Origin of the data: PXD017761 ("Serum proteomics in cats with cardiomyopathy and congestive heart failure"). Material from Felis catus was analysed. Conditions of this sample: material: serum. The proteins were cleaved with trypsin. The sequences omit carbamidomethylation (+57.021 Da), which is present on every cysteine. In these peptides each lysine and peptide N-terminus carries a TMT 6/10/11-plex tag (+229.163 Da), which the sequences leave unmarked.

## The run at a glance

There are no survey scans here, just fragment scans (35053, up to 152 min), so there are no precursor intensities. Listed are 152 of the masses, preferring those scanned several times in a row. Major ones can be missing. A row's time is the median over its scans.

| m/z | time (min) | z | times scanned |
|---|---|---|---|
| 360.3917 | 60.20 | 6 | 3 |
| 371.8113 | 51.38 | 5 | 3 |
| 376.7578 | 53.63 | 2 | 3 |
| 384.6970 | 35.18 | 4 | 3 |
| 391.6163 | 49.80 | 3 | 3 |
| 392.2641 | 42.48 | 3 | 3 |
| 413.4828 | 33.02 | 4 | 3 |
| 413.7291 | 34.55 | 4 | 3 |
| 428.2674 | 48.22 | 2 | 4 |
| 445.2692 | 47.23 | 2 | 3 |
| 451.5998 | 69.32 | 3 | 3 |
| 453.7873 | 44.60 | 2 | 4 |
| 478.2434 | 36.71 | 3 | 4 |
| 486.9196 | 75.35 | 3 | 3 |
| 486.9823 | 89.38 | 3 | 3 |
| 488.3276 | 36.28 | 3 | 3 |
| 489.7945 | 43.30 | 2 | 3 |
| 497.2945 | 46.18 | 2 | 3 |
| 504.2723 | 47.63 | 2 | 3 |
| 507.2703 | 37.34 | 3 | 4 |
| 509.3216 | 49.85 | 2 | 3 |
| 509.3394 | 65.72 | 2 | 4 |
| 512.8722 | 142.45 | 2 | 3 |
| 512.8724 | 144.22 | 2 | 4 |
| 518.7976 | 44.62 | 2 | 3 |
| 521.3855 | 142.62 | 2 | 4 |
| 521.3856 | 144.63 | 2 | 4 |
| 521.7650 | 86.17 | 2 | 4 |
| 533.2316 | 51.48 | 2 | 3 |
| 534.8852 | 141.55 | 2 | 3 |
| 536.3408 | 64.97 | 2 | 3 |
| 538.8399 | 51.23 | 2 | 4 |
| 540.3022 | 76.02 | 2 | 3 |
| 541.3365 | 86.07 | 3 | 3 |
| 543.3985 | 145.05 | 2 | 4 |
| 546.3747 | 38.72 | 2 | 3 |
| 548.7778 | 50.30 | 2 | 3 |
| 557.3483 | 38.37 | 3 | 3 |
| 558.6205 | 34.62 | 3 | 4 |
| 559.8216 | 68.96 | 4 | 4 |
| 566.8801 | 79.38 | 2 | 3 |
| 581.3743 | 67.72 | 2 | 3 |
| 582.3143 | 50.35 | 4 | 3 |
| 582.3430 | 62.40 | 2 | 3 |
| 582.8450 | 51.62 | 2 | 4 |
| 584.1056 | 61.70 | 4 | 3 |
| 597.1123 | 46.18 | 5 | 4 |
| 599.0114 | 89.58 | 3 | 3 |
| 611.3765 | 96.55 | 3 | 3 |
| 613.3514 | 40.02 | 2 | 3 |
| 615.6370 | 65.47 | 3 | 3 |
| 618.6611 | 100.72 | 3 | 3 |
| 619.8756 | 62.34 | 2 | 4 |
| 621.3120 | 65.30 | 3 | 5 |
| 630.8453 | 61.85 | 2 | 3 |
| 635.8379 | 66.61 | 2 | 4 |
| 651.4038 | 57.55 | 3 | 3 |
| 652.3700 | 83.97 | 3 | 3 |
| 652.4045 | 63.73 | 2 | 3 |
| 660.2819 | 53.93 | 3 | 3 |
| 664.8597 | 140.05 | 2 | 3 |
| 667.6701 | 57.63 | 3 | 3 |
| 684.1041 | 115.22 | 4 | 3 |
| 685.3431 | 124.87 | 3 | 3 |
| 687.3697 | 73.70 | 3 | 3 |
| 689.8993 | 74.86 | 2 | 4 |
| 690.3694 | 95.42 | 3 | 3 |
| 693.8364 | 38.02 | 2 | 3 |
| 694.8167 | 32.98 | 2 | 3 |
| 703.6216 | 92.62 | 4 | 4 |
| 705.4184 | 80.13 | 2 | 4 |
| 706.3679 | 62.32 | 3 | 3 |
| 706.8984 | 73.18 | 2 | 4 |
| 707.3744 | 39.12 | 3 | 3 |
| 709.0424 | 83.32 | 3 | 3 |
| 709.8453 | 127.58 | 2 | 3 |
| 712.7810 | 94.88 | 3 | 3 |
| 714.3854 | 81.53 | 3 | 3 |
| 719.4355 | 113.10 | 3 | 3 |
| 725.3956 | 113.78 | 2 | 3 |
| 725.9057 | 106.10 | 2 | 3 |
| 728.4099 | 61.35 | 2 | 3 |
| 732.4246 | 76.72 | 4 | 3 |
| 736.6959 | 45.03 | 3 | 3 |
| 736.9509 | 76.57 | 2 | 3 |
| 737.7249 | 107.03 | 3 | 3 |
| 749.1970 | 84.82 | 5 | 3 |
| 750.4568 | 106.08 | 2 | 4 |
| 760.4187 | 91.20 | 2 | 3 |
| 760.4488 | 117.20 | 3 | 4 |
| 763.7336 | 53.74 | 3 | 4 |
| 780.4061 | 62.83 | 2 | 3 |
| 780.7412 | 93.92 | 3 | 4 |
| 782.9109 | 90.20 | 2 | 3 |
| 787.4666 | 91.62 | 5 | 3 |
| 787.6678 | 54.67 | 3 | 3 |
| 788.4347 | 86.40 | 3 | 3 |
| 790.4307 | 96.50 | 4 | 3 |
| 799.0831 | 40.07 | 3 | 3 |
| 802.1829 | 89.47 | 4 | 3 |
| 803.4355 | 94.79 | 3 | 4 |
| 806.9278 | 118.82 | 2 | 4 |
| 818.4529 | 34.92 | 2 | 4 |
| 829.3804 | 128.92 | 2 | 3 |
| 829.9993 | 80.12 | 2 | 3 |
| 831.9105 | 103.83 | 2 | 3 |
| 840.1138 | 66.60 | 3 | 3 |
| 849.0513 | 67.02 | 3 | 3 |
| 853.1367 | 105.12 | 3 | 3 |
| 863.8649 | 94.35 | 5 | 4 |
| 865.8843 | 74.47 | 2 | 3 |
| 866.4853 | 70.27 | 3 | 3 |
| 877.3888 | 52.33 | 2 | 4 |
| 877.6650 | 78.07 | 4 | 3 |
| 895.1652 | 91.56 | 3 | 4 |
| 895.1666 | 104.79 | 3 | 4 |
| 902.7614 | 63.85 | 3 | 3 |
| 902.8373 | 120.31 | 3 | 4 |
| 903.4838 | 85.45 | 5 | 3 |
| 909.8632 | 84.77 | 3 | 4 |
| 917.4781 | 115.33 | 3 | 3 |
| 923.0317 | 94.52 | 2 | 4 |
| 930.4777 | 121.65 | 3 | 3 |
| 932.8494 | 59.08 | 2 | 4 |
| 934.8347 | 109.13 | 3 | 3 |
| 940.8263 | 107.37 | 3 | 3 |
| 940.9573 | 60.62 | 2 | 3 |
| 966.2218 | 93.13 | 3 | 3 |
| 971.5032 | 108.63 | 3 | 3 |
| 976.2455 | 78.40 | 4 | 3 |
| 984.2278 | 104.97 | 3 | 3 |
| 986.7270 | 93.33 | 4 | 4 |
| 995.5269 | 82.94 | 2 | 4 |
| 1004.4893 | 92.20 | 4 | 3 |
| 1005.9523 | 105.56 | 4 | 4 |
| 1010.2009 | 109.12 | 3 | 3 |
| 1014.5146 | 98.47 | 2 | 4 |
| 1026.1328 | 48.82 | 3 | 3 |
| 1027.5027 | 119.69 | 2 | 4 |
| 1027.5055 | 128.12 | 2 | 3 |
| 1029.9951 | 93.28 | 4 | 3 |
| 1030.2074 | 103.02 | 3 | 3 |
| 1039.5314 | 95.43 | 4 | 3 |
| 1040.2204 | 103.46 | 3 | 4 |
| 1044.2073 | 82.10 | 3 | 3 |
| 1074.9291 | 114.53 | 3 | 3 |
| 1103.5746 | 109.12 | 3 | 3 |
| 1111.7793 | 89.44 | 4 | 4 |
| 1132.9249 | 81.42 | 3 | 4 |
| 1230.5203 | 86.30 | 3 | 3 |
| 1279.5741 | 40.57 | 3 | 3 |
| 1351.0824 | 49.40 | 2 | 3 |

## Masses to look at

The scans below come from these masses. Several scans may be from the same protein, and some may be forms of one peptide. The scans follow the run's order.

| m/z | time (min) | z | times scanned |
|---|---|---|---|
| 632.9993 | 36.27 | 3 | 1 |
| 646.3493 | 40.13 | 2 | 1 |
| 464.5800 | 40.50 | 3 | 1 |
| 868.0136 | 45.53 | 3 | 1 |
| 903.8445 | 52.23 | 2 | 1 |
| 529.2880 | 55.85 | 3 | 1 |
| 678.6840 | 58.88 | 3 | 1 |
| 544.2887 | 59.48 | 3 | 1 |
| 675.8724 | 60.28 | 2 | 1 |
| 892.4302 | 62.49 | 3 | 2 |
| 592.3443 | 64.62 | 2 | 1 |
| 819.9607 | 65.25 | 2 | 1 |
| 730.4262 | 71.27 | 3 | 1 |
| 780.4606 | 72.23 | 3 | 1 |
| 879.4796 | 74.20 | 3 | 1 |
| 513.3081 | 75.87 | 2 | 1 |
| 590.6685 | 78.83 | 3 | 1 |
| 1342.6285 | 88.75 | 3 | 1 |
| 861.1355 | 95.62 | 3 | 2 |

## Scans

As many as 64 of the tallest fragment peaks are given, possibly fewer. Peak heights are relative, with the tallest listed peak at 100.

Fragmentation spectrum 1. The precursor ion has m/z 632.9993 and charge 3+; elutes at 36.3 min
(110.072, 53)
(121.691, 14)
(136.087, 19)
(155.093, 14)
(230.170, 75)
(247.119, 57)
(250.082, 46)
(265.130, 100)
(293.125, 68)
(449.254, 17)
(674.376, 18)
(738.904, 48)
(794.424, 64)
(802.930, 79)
Proposed sequence: no confident match

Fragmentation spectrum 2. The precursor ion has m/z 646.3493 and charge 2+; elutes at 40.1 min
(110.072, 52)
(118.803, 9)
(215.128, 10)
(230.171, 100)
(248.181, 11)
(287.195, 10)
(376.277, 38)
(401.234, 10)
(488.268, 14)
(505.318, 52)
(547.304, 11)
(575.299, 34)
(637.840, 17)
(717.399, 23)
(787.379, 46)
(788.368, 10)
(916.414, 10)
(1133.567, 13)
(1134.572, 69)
Proposed sequence: GNSSPDEK
Confidence: 99%
Other candidates: n/a
Source protein: Complement component C6 (C6, A0ABI7YTL9)
Peaks accounted for:
376.277 y1+
505.318 y2+
717.399 y4+
287.195 b1+
401.234 b2+
488.268 b3+
575.299 b4+
787.379 b6+
916.414 b7+
547.304 a4+
637.840 precursor-NH3++
230.171 cleaved tag

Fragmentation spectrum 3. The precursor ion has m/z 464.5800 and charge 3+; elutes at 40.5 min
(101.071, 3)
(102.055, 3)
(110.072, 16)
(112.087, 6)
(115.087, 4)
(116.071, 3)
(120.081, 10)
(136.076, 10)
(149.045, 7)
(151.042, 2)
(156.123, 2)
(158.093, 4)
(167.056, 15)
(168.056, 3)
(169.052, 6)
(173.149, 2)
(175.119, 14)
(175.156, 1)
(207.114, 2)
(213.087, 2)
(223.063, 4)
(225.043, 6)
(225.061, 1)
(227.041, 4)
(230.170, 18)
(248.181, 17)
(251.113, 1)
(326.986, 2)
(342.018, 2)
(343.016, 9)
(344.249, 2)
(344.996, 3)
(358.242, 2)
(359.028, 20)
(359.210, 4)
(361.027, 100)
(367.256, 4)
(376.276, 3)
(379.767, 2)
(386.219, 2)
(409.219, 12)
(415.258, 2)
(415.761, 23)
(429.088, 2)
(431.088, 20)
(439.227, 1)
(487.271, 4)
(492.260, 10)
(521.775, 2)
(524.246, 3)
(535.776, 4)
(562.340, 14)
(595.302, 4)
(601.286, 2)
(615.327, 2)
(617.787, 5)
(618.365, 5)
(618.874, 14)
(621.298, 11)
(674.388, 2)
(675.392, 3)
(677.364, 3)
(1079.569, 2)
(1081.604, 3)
Proposed sequence: EQQRPDSFR
Confidence: 99%
Other candidates: n/a
Source protein: Hexose-6-phosphate dehydrogenase/glucose 1-dehydrogenase (H6PD, A0ABI8AH70)
Peaks accounted for:
175.119 y1+
409.219 y3+
524.246 y4+
621.298 y5+
359.210 b1+
487.271 b2+
615.327 b3+
386.219 b4++
492.260 b6++
535.776 b7++
158.093 y1-NH3+
101.071 immonium Q
102.055 immonium E
112.087 immonium R-NH3
120.081 immonium F
230.170 cleaved tag

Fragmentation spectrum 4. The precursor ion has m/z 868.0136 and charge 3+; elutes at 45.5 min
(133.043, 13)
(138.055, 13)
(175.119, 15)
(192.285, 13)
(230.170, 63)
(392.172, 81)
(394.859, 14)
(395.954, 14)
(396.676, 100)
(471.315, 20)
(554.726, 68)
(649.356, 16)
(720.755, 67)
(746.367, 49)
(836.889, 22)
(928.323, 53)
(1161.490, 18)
Proposed sequence: LQCN[Deamidated]GENDCGDNSDERDCGR via the M+1 peak
Confidence: 90%
Other candidates: n/a
Source protein: Complement component C6 (C6, A0ABI7YTL9)
Peaks accounted for:
175.119 y1+
392.172 y3+
396.676 y6++
554.726 y9++
720.755 y12++
928.323 y16++
471.315 b2+
746.367 b4+
1161.490 b8+
133.043 immonium C(cam)
230.170 cleaved tag

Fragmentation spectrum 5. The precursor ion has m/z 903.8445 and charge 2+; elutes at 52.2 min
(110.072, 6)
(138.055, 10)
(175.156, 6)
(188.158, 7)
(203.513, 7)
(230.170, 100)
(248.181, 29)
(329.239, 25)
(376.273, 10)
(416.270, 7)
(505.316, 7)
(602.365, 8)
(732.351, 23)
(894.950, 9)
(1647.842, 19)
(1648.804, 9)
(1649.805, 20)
Proposed sequence: unknown

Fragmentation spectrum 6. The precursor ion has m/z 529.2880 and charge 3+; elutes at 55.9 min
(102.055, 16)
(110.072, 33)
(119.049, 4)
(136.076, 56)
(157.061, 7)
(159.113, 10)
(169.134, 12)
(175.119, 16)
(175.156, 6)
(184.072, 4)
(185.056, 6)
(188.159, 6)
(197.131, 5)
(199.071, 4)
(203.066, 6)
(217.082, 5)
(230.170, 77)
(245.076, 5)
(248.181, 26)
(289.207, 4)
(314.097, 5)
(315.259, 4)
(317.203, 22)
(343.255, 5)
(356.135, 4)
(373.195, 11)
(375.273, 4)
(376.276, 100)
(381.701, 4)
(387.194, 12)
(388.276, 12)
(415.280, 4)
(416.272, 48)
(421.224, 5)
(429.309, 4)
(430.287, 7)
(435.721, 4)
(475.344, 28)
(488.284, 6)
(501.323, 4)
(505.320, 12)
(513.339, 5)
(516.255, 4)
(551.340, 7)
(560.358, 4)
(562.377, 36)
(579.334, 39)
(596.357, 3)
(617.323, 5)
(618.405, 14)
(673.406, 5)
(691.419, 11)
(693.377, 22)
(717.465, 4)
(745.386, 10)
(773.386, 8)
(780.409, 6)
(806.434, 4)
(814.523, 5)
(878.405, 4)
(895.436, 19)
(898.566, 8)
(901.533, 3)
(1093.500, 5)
Proposed sequence: SVYNSDESVK
Confidence: 99%
Other candidates: n/a
Source protein: Anaphylatoxin-like domain-containing protein (A0ABI7X0R5)
Peaks accounted for:
376.276 y1+
475.344 y2+
562.377 y3+
691.419 y4+
317.203 b1+
416.272 b2+
579.334 b3+
693.377 b4+
780.409 b5+
895.436 b6+
673.406 y4-H2O+
878.405 b6-NH3+
1093.500 b8-H2O+
289.207 a1+
388.276 a2+
551.340 a3+
185.056 internal SD-H2O
199.071 internal ES-H2O
203.066 internal SD
217.082 internal ES
245.076 internal DE
102.055 immonium E
136.076 immonium Y
230.170 cleaved tag

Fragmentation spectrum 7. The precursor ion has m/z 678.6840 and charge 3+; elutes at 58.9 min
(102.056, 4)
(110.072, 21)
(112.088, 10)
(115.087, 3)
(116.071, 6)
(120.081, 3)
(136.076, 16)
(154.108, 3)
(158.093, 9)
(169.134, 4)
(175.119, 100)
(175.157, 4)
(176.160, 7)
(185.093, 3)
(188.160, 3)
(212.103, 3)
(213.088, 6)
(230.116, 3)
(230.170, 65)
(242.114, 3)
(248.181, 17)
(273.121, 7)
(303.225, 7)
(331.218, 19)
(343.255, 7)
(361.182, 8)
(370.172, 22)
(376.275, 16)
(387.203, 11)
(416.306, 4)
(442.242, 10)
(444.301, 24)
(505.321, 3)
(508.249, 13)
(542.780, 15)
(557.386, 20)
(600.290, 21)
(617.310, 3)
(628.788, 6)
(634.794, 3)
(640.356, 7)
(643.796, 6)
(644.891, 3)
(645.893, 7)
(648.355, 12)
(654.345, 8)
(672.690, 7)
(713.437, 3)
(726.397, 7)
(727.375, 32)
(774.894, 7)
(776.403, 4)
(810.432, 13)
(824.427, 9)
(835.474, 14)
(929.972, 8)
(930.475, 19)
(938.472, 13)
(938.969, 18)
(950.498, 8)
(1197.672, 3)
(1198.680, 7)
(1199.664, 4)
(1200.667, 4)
Proposed sequence: TIIYDN[Deamidated]SNRPSGVPDR
Confidence: 98%
Other candidates: n/a
Source protein: Ig lambda variable (A0A291NH89)
Peaks accounted for:
175.119 y1+
387.203 y3+
727.375 y7+
442.242 y8++
542.780 y10++
600.290 y11++
331.218 b1+
444.301 b2+
557.386 b3+
835.474 b5+
950.498 b6+
654.345 b9++
774.894 b12++
824.427 b13++
930.475 b15++
158.093 y1-NH3+
273.121 y2-NH3+
370.172 y3-NH3+
303.225 a1+
416.306 a2+
672.690 precursor-H2O+++
185.093 internal PS
213.088 internal PD
242.114 internal PSG
112.088 immonium R-NH3
136.076 immonium Y
230.170 cleaved tag

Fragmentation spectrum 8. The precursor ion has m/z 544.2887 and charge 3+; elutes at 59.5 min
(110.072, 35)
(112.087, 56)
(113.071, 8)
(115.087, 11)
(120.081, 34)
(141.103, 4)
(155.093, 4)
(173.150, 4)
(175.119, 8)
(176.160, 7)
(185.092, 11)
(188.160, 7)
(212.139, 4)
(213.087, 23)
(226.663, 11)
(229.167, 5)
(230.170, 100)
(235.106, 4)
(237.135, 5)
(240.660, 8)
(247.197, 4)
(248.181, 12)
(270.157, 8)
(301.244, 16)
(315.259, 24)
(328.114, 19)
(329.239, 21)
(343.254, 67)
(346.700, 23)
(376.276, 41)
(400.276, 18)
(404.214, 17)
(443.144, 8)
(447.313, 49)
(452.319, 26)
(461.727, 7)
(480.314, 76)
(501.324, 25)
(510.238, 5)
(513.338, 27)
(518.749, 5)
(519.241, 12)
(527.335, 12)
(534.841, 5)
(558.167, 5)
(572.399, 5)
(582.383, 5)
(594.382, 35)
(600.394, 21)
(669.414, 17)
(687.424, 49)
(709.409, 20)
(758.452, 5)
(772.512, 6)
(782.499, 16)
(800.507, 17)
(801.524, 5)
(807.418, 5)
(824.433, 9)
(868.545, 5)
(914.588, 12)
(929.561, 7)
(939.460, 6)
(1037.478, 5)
Proposed sequence: LHPDDN[Deamidated]DFAK
Confidence: 99%
Other candidates: n/a
Source protein: Lipocalin/cytosolic fatty-acid binding domain-containing protein (LOC109496317, A0ABI7VUI2)
Peaks accounted for:
376.276 y1+
447.313 y2+
594.382 y3+
709.409 y4+
824.433 y5+
939.460 y6+
343.254 b1+
480.314 b2+
240.660 b2++
346.700 b4++
807.418 b5+
404.214 b5++
461.727 b6++
1037.478 b7+
519.241 b7++
518.749 y7-H2O++
510.238 b7-H2O++
315.259 a1+
452.319 a2+
185.092 internal PD-CO
213.087 internal PD
328.114 internal PDD
443.144 internal PDDN[Deamidated]
558.167 internal PDDN[Deamidated]D
110.072 immonium H
120.081 immonium F
230.170 cleaved tag

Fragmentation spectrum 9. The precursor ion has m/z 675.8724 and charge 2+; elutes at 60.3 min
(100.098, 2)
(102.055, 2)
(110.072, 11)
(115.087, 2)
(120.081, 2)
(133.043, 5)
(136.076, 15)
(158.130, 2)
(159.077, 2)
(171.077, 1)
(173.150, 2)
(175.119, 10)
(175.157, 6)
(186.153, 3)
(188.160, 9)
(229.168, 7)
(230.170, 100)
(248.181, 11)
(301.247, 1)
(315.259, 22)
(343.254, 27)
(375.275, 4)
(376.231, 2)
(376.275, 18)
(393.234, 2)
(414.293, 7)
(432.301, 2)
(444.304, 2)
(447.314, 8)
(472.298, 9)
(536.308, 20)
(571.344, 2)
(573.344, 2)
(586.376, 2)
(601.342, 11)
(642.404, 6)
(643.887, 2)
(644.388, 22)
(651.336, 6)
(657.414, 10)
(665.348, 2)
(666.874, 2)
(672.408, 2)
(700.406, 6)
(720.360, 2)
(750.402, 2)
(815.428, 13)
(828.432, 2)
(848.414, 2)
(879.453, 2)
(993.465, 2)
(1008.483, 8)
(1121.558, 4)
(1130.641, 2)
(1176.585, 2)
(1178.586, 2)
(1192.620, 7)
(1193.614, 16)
Proposed sequence: IEEVDCK
Confidence: 99%
Other candidates: n/a
Source protein: Complement component C6 (C6, A0ABI7YTL9)
Peaks accounted for:
376.275 y1+
536.308 y2+
651.336 y3+
750.402 y4+
879.453 y5+
1008.483 y6+
343.254 b1+
472.298 b2+
601.342 b3+
700.406 b4+
815.428 b5+
315.259 a1+
444.304 a2+
573.344 a3+
666.874 precursor-H2O++
102.055 immonium E
133.043 immonium C(cam)
230.170 cleaved tag

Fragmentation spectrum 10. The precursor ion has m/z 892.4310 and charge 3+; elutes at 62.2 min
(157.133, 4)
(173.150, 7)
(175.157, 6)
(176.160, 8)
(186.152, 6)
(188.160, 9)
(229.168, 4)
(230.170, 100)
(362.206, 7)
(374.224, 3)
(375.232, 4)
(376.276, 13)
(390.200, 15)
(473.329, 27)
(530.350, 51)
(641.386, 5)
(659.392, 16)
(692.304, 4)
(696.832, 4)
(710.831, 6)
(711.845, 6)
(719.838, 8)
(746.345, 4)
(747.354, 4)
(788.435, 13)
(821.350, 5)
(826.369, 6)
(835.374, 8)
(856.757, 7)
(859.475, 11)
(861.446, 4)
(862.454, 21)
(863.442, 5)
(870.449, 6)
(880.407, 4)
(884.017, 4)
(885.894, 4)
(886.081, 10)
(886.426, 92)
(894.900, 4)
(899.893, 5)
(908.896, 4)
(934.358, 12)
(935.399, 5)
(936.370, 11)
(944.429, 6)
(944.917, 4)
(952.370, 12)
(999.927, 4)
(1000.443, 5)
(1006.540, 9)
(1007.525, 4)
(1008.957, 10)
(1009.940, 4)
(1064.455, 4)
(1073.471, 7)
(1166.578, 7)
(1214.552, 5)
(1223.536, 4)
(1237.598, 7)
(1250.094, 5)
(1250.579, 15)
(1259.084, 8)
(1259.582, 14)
Proposed sequence: unassigned

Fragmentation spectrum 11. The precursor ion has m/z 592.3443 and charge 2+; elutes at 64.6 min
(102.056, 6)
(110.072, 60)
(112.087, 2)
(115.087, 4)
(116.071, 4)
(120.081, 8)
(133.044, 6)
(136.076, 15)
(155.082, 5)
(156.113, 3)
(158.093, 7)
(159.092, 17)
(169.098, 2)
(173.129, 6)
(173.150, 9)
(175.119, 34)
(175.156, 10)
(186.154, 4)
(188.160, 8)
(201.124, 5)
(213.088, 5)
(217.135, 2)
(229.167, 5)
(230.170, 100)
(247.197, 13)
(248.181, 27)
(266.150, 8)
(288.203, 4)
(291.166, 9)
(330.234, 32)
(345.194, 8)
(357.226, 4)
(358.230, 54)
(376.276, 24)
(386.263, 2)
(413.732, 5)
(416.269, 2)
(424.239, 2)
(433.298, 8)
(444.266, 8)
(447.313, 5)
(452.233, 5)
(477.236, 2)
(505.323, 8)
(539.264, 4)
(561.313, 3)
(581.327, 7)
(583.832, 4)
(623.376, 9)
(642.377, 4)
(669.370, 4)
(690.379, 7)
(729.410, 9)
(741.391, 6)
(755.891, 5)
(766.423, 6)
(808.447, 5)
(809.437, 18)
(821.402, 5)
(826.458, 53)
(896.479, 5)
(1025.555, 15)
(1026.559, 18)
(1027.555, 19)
Proposed sequence: QPPAWSIR
Confidence: 99%
Other candidates: n/a
Source protein: Selenoprotein P N-terminal domain-containing protein (TYROBP, A0ABI7YQN8)
Peaks accounted for:
175.119 y1+
288.203 y2+
561.313 y4+
729.410 y6+
826.458 y7+
413.732 y7++
358.230 b1+
623.376 b4+
896.479 b6+
158.093 y1-NH3+
357.226 y3-H2O+
808.447 y7-H2O+
330.234 a1+
583.832 precursor-NH3++
266.150 internal PPA
452.233 internal PPAW
539.264 internal PPAWS
112.087 immonium R-NH3
159.092 immonium W
230.170 cleaved tag

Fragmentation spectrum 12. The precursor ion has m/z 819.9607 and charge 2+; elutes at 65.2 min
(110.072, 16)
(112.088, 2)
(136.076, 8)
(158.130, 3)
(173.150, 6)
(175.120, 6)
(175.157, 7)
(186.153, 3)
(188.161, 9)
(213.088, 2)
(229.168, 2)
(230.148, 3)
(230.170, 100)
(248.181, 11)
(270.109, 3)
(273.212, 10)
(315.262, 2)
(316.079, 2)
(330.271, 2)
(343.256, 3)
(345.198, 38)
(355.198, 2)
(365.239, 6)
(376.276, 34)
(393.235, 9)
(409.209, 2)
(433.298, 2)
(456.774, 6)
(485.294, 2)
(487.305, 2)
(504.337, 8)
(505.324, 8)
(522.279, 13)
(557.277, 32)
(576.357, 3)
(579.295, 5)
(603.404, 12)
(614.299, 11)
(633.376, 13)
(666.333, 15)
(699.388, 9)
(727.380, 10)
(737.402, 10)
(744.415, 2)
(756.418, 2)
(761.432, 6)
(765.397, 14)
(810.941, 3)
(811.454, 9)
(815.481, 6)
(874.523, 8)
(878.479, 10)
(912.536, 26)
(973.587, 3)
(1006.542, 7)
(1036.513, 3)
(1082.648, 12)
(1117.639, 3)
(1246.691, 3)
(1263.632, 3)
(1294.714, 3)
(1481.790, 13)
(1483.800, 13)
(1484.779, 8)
Proposed sequence: YEGSVLQGAEK
Confidence: 99%
Other candidates: n/a
Source protein: Complement component C6 (C6, A0ABI7YTL9)
Peaks accounted for:
376.276 y1+
505.324 y2+
576.357 y3+
633.376 y4+
761.432 y5+
874.523 y6+
973.587 y7+
487.305 y7++
1117.639 y9+
1246.691 y10+
393.235 b1+
522.279 b2+
579.295 b3+
666.333 b4+
765.397 b5+
878.479 b6+
1006.542 b7+
1263.632 b10+
744.415 y5-NH3+
365.239 a1+
737.402 a5+
810.941 precursor-H2O++
811.454 precursor-NH3++
136.076 immonium Y
230.170 cleaved tag

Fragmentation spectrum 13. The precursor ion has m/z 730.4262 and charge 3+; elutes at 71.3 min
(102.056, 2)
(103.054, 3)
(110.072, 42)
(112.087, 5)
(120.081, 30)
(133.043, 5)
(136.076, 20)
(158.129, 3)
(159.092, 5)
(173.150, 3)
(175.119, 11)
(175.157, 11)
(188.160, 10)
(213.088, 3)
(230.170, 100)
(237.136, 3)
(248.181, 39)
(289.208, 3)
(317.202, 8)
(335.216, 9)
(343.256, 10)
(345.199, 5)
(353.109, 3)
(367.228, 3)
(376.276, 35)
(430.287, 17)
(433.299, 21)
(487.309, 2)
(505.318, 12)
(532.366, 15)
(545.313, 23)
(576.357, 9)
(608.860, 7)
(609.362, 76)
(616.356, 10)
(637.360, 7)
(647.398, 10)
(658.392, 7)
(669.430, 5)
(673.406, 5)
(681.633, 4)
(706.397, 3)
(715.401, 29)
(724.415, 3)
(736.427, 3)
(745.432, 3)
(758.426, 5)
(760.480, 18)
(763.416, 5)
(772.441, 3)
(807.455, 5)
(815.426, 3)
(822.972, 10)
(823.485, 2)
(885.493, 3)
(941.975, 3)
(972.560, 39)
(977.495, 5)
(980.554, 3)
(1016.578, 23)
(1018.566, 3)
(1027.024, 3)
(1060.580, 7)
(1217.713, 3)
Proposed sequence: SLDLSKDPDLAAEK
Confidence: 75%
Other candidates: anything else (confidence 25%)
Peaks accounted for:
376.276 y1+
505.318 y2+
576.357 y3+
647.398 y4+
760.480 y5+
972.560 y7+
822.972 y11++
317.202 b1+
430.287 b2+
545.313 b3+
658.392 b4+
745.432 b5+
1217.713 b7+
609.362 b7++
715.401 b9++
807.455 b11++
487.309 y2-H2O+
706.397 b9-H2O++
289.208 a1+
724.415 precursor-H2O+++
213.088 internal DP
673.406 internal DLSK
102.056 immonium E
230.170 cleaved tag

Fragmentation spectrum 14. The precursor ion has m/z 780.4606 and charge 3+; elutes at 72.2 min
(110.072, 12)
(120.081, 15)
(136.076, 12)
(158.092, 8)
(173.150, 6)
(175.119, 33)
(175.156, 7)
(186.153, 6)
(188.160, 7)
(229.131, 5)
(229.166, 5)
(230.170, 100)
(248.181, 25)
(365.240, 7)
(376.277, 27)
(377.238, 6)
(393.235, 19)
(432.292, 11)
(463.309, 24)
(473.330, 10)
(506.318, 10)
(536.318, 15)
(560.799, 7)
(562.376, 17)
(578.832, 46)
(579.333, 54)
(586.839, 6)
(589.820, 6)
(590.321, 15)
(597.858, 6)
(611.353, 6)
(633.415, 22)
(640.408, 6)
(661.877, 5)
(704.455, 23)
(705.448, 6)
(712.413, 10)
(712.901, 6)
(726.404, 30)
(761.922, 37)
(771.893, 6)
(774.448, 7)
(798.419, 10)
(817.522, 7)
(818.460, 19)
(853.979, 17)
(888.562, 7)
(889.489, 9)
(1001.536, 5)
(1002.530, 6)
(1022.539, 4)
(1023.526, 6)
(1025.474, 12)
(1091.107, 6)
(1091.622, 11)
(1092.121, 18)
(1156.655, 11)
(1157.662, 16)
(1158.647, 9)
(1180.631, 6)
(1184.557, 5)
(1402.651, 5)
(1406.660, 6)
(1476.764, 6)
Proposed sequence: YIKPTCTEALAAVSK
Confidence: 99%
Other candidates: n/a
Source protein: Peptidase M14 domain-containing protein (CPB2, A0ABI7ZPC8)
Peaks accounted for:
376.277 y1+
463.309 y2+
562.376 y3+
633.415 y4+
704.455 y5+
817.522 y6+
888.562 y7+
393.235 b1+
506.318 b2+
432.292 b3++
611.353 b6++
661.877 b7++
726.404 b8++
761.922 b9++
818.460 b10++
853.979 b11++
889.489 b12++
365.240 a1+
774.448 precursor-H2O+++
136.076 immonium Y
230.170 cleaved tag

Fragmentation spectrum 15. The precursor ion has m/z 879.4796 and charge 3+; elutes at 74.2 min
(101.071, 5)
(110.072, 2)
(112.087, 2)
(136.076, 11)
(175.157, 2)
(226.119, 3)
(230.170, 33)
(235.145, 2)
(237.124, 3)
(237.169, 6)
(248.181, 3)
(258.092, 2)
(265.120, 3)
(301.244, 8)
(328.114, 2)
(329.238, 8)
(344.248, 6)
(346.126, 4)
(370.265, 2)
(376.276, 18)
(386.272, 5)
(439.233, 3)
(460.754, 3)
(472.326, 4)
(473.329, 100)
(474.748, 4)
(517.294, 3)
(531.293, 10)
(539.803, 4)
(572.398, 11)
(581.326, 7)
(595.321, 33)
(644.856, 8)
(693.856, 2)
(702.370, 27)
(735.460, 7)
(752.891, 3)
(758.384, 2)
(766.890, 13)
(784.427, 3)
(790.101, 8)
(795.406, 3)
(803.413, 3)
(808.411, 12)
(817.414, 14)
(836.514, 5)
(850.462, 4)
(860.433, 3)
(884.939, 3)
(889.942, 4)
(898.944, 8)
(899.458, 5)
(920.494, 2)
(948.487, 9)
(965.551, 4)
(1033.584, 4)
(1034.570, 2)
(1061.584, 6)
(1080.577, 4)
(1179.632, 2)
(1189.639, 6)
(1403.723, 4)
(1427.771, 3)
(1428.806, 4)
Proposed sequence: unknown

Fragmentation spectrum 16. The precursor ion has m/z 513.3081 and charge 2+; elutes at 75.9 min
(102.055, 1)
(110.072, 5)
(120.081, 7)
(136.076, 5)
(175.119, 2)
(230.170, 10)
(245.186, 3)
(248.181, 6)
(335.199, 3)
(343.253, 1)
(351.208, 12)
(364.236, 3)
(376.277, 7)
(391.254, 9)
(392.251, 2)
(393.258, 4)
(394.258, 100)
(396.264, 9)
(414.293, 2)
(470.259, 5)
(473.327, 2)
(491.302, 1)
Proposed sequence: unknown

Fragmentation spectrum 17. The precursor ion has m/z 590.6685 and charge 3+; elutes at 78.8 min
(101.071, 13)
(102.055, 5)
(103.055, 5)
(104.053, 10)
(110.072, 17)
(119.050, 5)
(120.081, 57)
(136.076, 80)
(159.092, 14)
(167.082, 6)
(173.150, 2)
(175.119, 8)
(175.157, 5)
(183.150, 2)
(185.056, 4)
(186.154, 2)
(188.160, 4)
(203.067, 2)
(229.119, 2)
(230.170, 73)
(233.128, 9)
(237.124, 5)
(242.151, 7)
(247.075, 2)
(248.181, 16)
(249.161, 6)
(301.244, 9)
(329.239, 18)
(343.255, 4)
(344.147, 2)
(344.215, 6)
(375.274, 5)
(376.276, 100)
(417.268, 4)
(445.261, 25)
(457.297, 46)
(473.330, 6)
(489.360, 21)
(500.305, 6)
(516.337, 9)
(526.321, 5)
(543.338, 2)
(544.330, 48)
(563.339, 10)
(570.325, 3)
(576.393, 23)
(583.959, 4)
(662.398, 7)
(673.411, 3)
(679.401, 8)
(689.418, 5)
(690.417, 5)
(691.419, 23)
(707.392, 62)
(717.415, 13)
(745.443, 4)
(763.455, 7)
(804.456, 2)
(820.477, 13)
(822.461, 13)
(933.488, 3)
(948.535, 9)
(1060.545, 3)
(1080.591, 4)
Proposed sequence: NTVYLQMDSLK
Confidence: 75%
Other candidates: anything else (confidence 25%)
Peaks accounted for:
376.276 y1+
489.360 y2+
576.393 y3+
691.419 y4+
822.461 y5+
344.215 b1+
445.261 b2+
544.330 b3+
707.392 b4+
820.477 b5+
948.535 b6+
673.411 y4-H2O+
804.456 y5-H2O+
933.488 y6-NH3+
526.321 b3-H2O+
417.268 a2+
516.337 a3+
679.401 a4+
185.056 internal DS-H2O
203.067 internal DS
242.151 internal LQ
247.075 internal MD
101.071 immonium Q
104.053 immonium M
136.076 immonium Y
230.170 cleaved tag

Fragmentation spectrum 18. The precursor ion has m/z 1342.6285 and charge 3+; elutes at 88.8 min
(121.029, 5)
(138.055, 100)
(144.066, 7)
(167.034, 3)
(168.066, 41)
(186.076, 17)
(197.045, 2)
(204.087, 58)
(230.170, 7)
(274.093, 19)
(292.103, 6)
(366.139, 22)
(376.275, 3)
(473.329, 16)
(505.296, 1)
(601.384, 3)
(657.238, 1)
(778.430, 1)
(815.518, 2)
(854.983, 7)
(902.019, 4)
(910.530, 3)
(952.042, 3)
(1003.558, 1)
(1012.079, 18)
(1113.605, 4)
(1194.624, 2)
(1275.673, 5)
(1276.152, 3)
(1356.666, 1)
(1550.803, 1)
Proposed sequence: FQSSVN[Glycan:HexNAc4Hex5NeuAc2]LTIQPK via the M+1 peak
Confidence: 90%
Other candidates: n/a
Source protein: Anaphylatoxin-like domain-containing protein (A0ABI7X0R5)
Peaks accounted for:
376.275 y1+
473.329 y2+
601.384 y3+
815.518 y5+
505.296 b2+
778.430 b5+
138.055 HexNAc fragment oxonium
144.066 HexNAc fragment oxonium
168.066 HexNAc-2H2O oxonium
186.076 HexNAc-H2O oxonium
204.087 HexNAc oxonium
274.093 NeuAc-H2O oxonium
292.103 NeuAc oxonium
366.139 HexHexNAc oxonium
657.238 HexHexNAcNeuAc oxonium
910.530 Y0++
1012.079 Y1++
1113.605 Y2++
1275.673 Y4++
230.170 cleaved tag

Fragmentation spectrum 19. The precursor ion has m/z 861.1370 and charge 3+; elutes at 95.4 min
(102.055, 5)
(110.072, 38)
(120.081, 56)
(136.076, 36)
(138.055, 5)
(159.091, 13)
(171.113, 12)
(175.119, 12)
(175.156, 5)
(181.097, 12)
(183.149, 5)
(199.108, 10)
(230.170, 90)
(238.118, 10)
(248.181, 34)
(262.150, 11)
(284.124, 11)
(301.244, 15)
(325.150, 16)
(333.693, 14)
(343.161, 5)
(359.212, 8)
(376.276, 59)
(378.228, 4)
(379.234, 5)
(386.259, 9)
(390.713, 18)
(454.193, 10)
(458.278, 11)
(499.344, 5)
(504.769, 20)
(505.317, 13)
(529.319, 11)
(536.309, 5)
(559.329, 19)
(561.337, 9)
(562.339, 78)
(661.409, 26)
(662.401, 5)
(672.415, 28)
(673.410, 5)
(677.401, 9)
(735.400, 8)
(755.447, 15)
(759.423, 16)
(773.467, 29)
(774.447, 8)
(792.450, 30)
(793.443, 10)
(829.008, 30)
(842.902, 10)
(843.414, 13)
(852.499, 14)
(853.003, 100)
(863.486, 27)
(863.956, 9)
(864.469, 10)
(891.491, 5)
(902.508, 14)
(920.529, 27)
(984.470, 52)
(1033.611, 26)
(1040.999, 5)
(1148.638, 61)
Proposed sequence: EVTITFIDPTGSEVAMVGEK
Confidence: 99%
Other candidates: n/a
Source protein: Anaphylatoxin-like domain-containing protein (A0ABI7X0R5)
Peaks accounted for:
376.276 y1+
505.317 y2+
562.339 y3+
661.409 y4+
792.450 y5+
863.486 y6+
359.212 b1+
458.278 b2+
559.329 b3+
672.415 b4+
773.467 b5+
920.529 b6+
1033.611 b7+
1148.638 b8+
755.447 b5-H2O+
171.113 internal VA
181.097 internal PT-H2O
199.108 internal PT
343.161 internal PTGS
102.055 immonium E
120.081 immonium F
230.170 cleaved tag

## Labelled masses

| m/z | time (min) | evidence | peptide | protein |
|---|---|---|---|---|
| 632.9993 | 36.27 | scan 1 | unknown | - |
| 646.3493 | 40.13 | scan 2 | GNSSPDEK | Complement component C6 (A0ABI7YTL9) |
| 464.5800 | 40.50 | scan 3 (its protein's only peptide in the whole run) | EQQRPDSFR | H6PD (rests on one peptide) |
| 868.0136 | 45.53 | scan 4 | LQCN[Deamidated]GENDCGDNSDERDCGR via the M+1 peak | Complement component C6 (A0ABI7YTL9) |
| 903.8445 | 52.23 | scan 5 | unknown | - |
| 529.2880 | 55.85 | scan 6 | SVYNSDESVK | Anaphylatoxin-like domain-containing protein (A0ABI7X0R5) |
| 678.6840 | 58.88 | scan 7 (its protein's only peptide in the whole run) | TIIYDN[Deamidated]SNRPSGVPDR | Ig lambda variable (A0A291NH89) (rests on one peptide) |
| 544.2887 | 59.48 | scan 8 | LHPDDN[Deamidated]DFAK | Lipocalin/cytosolic fatty-acid binding domain-containing protein (A0ABI7VUI2) |
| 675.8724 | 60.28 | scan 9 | IEEVDCK | Complement component C6 (A0ABI7YTL9) |
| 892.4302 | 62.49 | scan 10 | unknown | - |
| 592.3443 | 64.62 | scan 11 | QPPAWSIR | TYROBP |
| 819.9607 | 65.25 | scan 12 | YEGSVLQGAEK | Complement component C6 (A0ABI7YTL9) |
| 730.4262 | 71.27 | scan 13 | SLDLSKDPDLAAEK (uncertain) | - |
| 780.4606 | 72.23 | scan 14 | YIKPTCTEALAAVSK | CPB2 |
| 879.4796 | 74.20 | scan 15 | unknown | - |
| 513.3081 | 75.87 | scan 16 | unknown | - |
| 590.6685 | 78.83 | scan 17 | NTVYLQMDSLK (uncertain) | - |
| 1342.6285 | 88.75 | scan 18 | FQSSVN[Glycan:HexNAc4Hex5NeuAc2]LTIQPK via the M+1 peak | Anaphylatoxin-like domain-containing protein (A0ABI7X0R5) |
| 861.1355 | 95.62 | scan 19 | EVTITFIDPTGSEVAMVGEK | Anaphylatoxin-like domain-containing protein (A0ABI7X0R5) |

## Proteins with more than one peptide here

- Scans 2, 4, 9 and 12: 4 peptides of Complement component C6 (C6, A0ABI7YTL9). These scans cover residues 135-141, 156-175, 428-438 and 459-466 of its 932 residues.
- Scans 6, 18 and 19: 3 peptides of Anaphylatoxin-like domain-containing protein (A0ABI7X0R5). These scans cover residues 115-126, 169-178 and 194-213 of its 336 residues.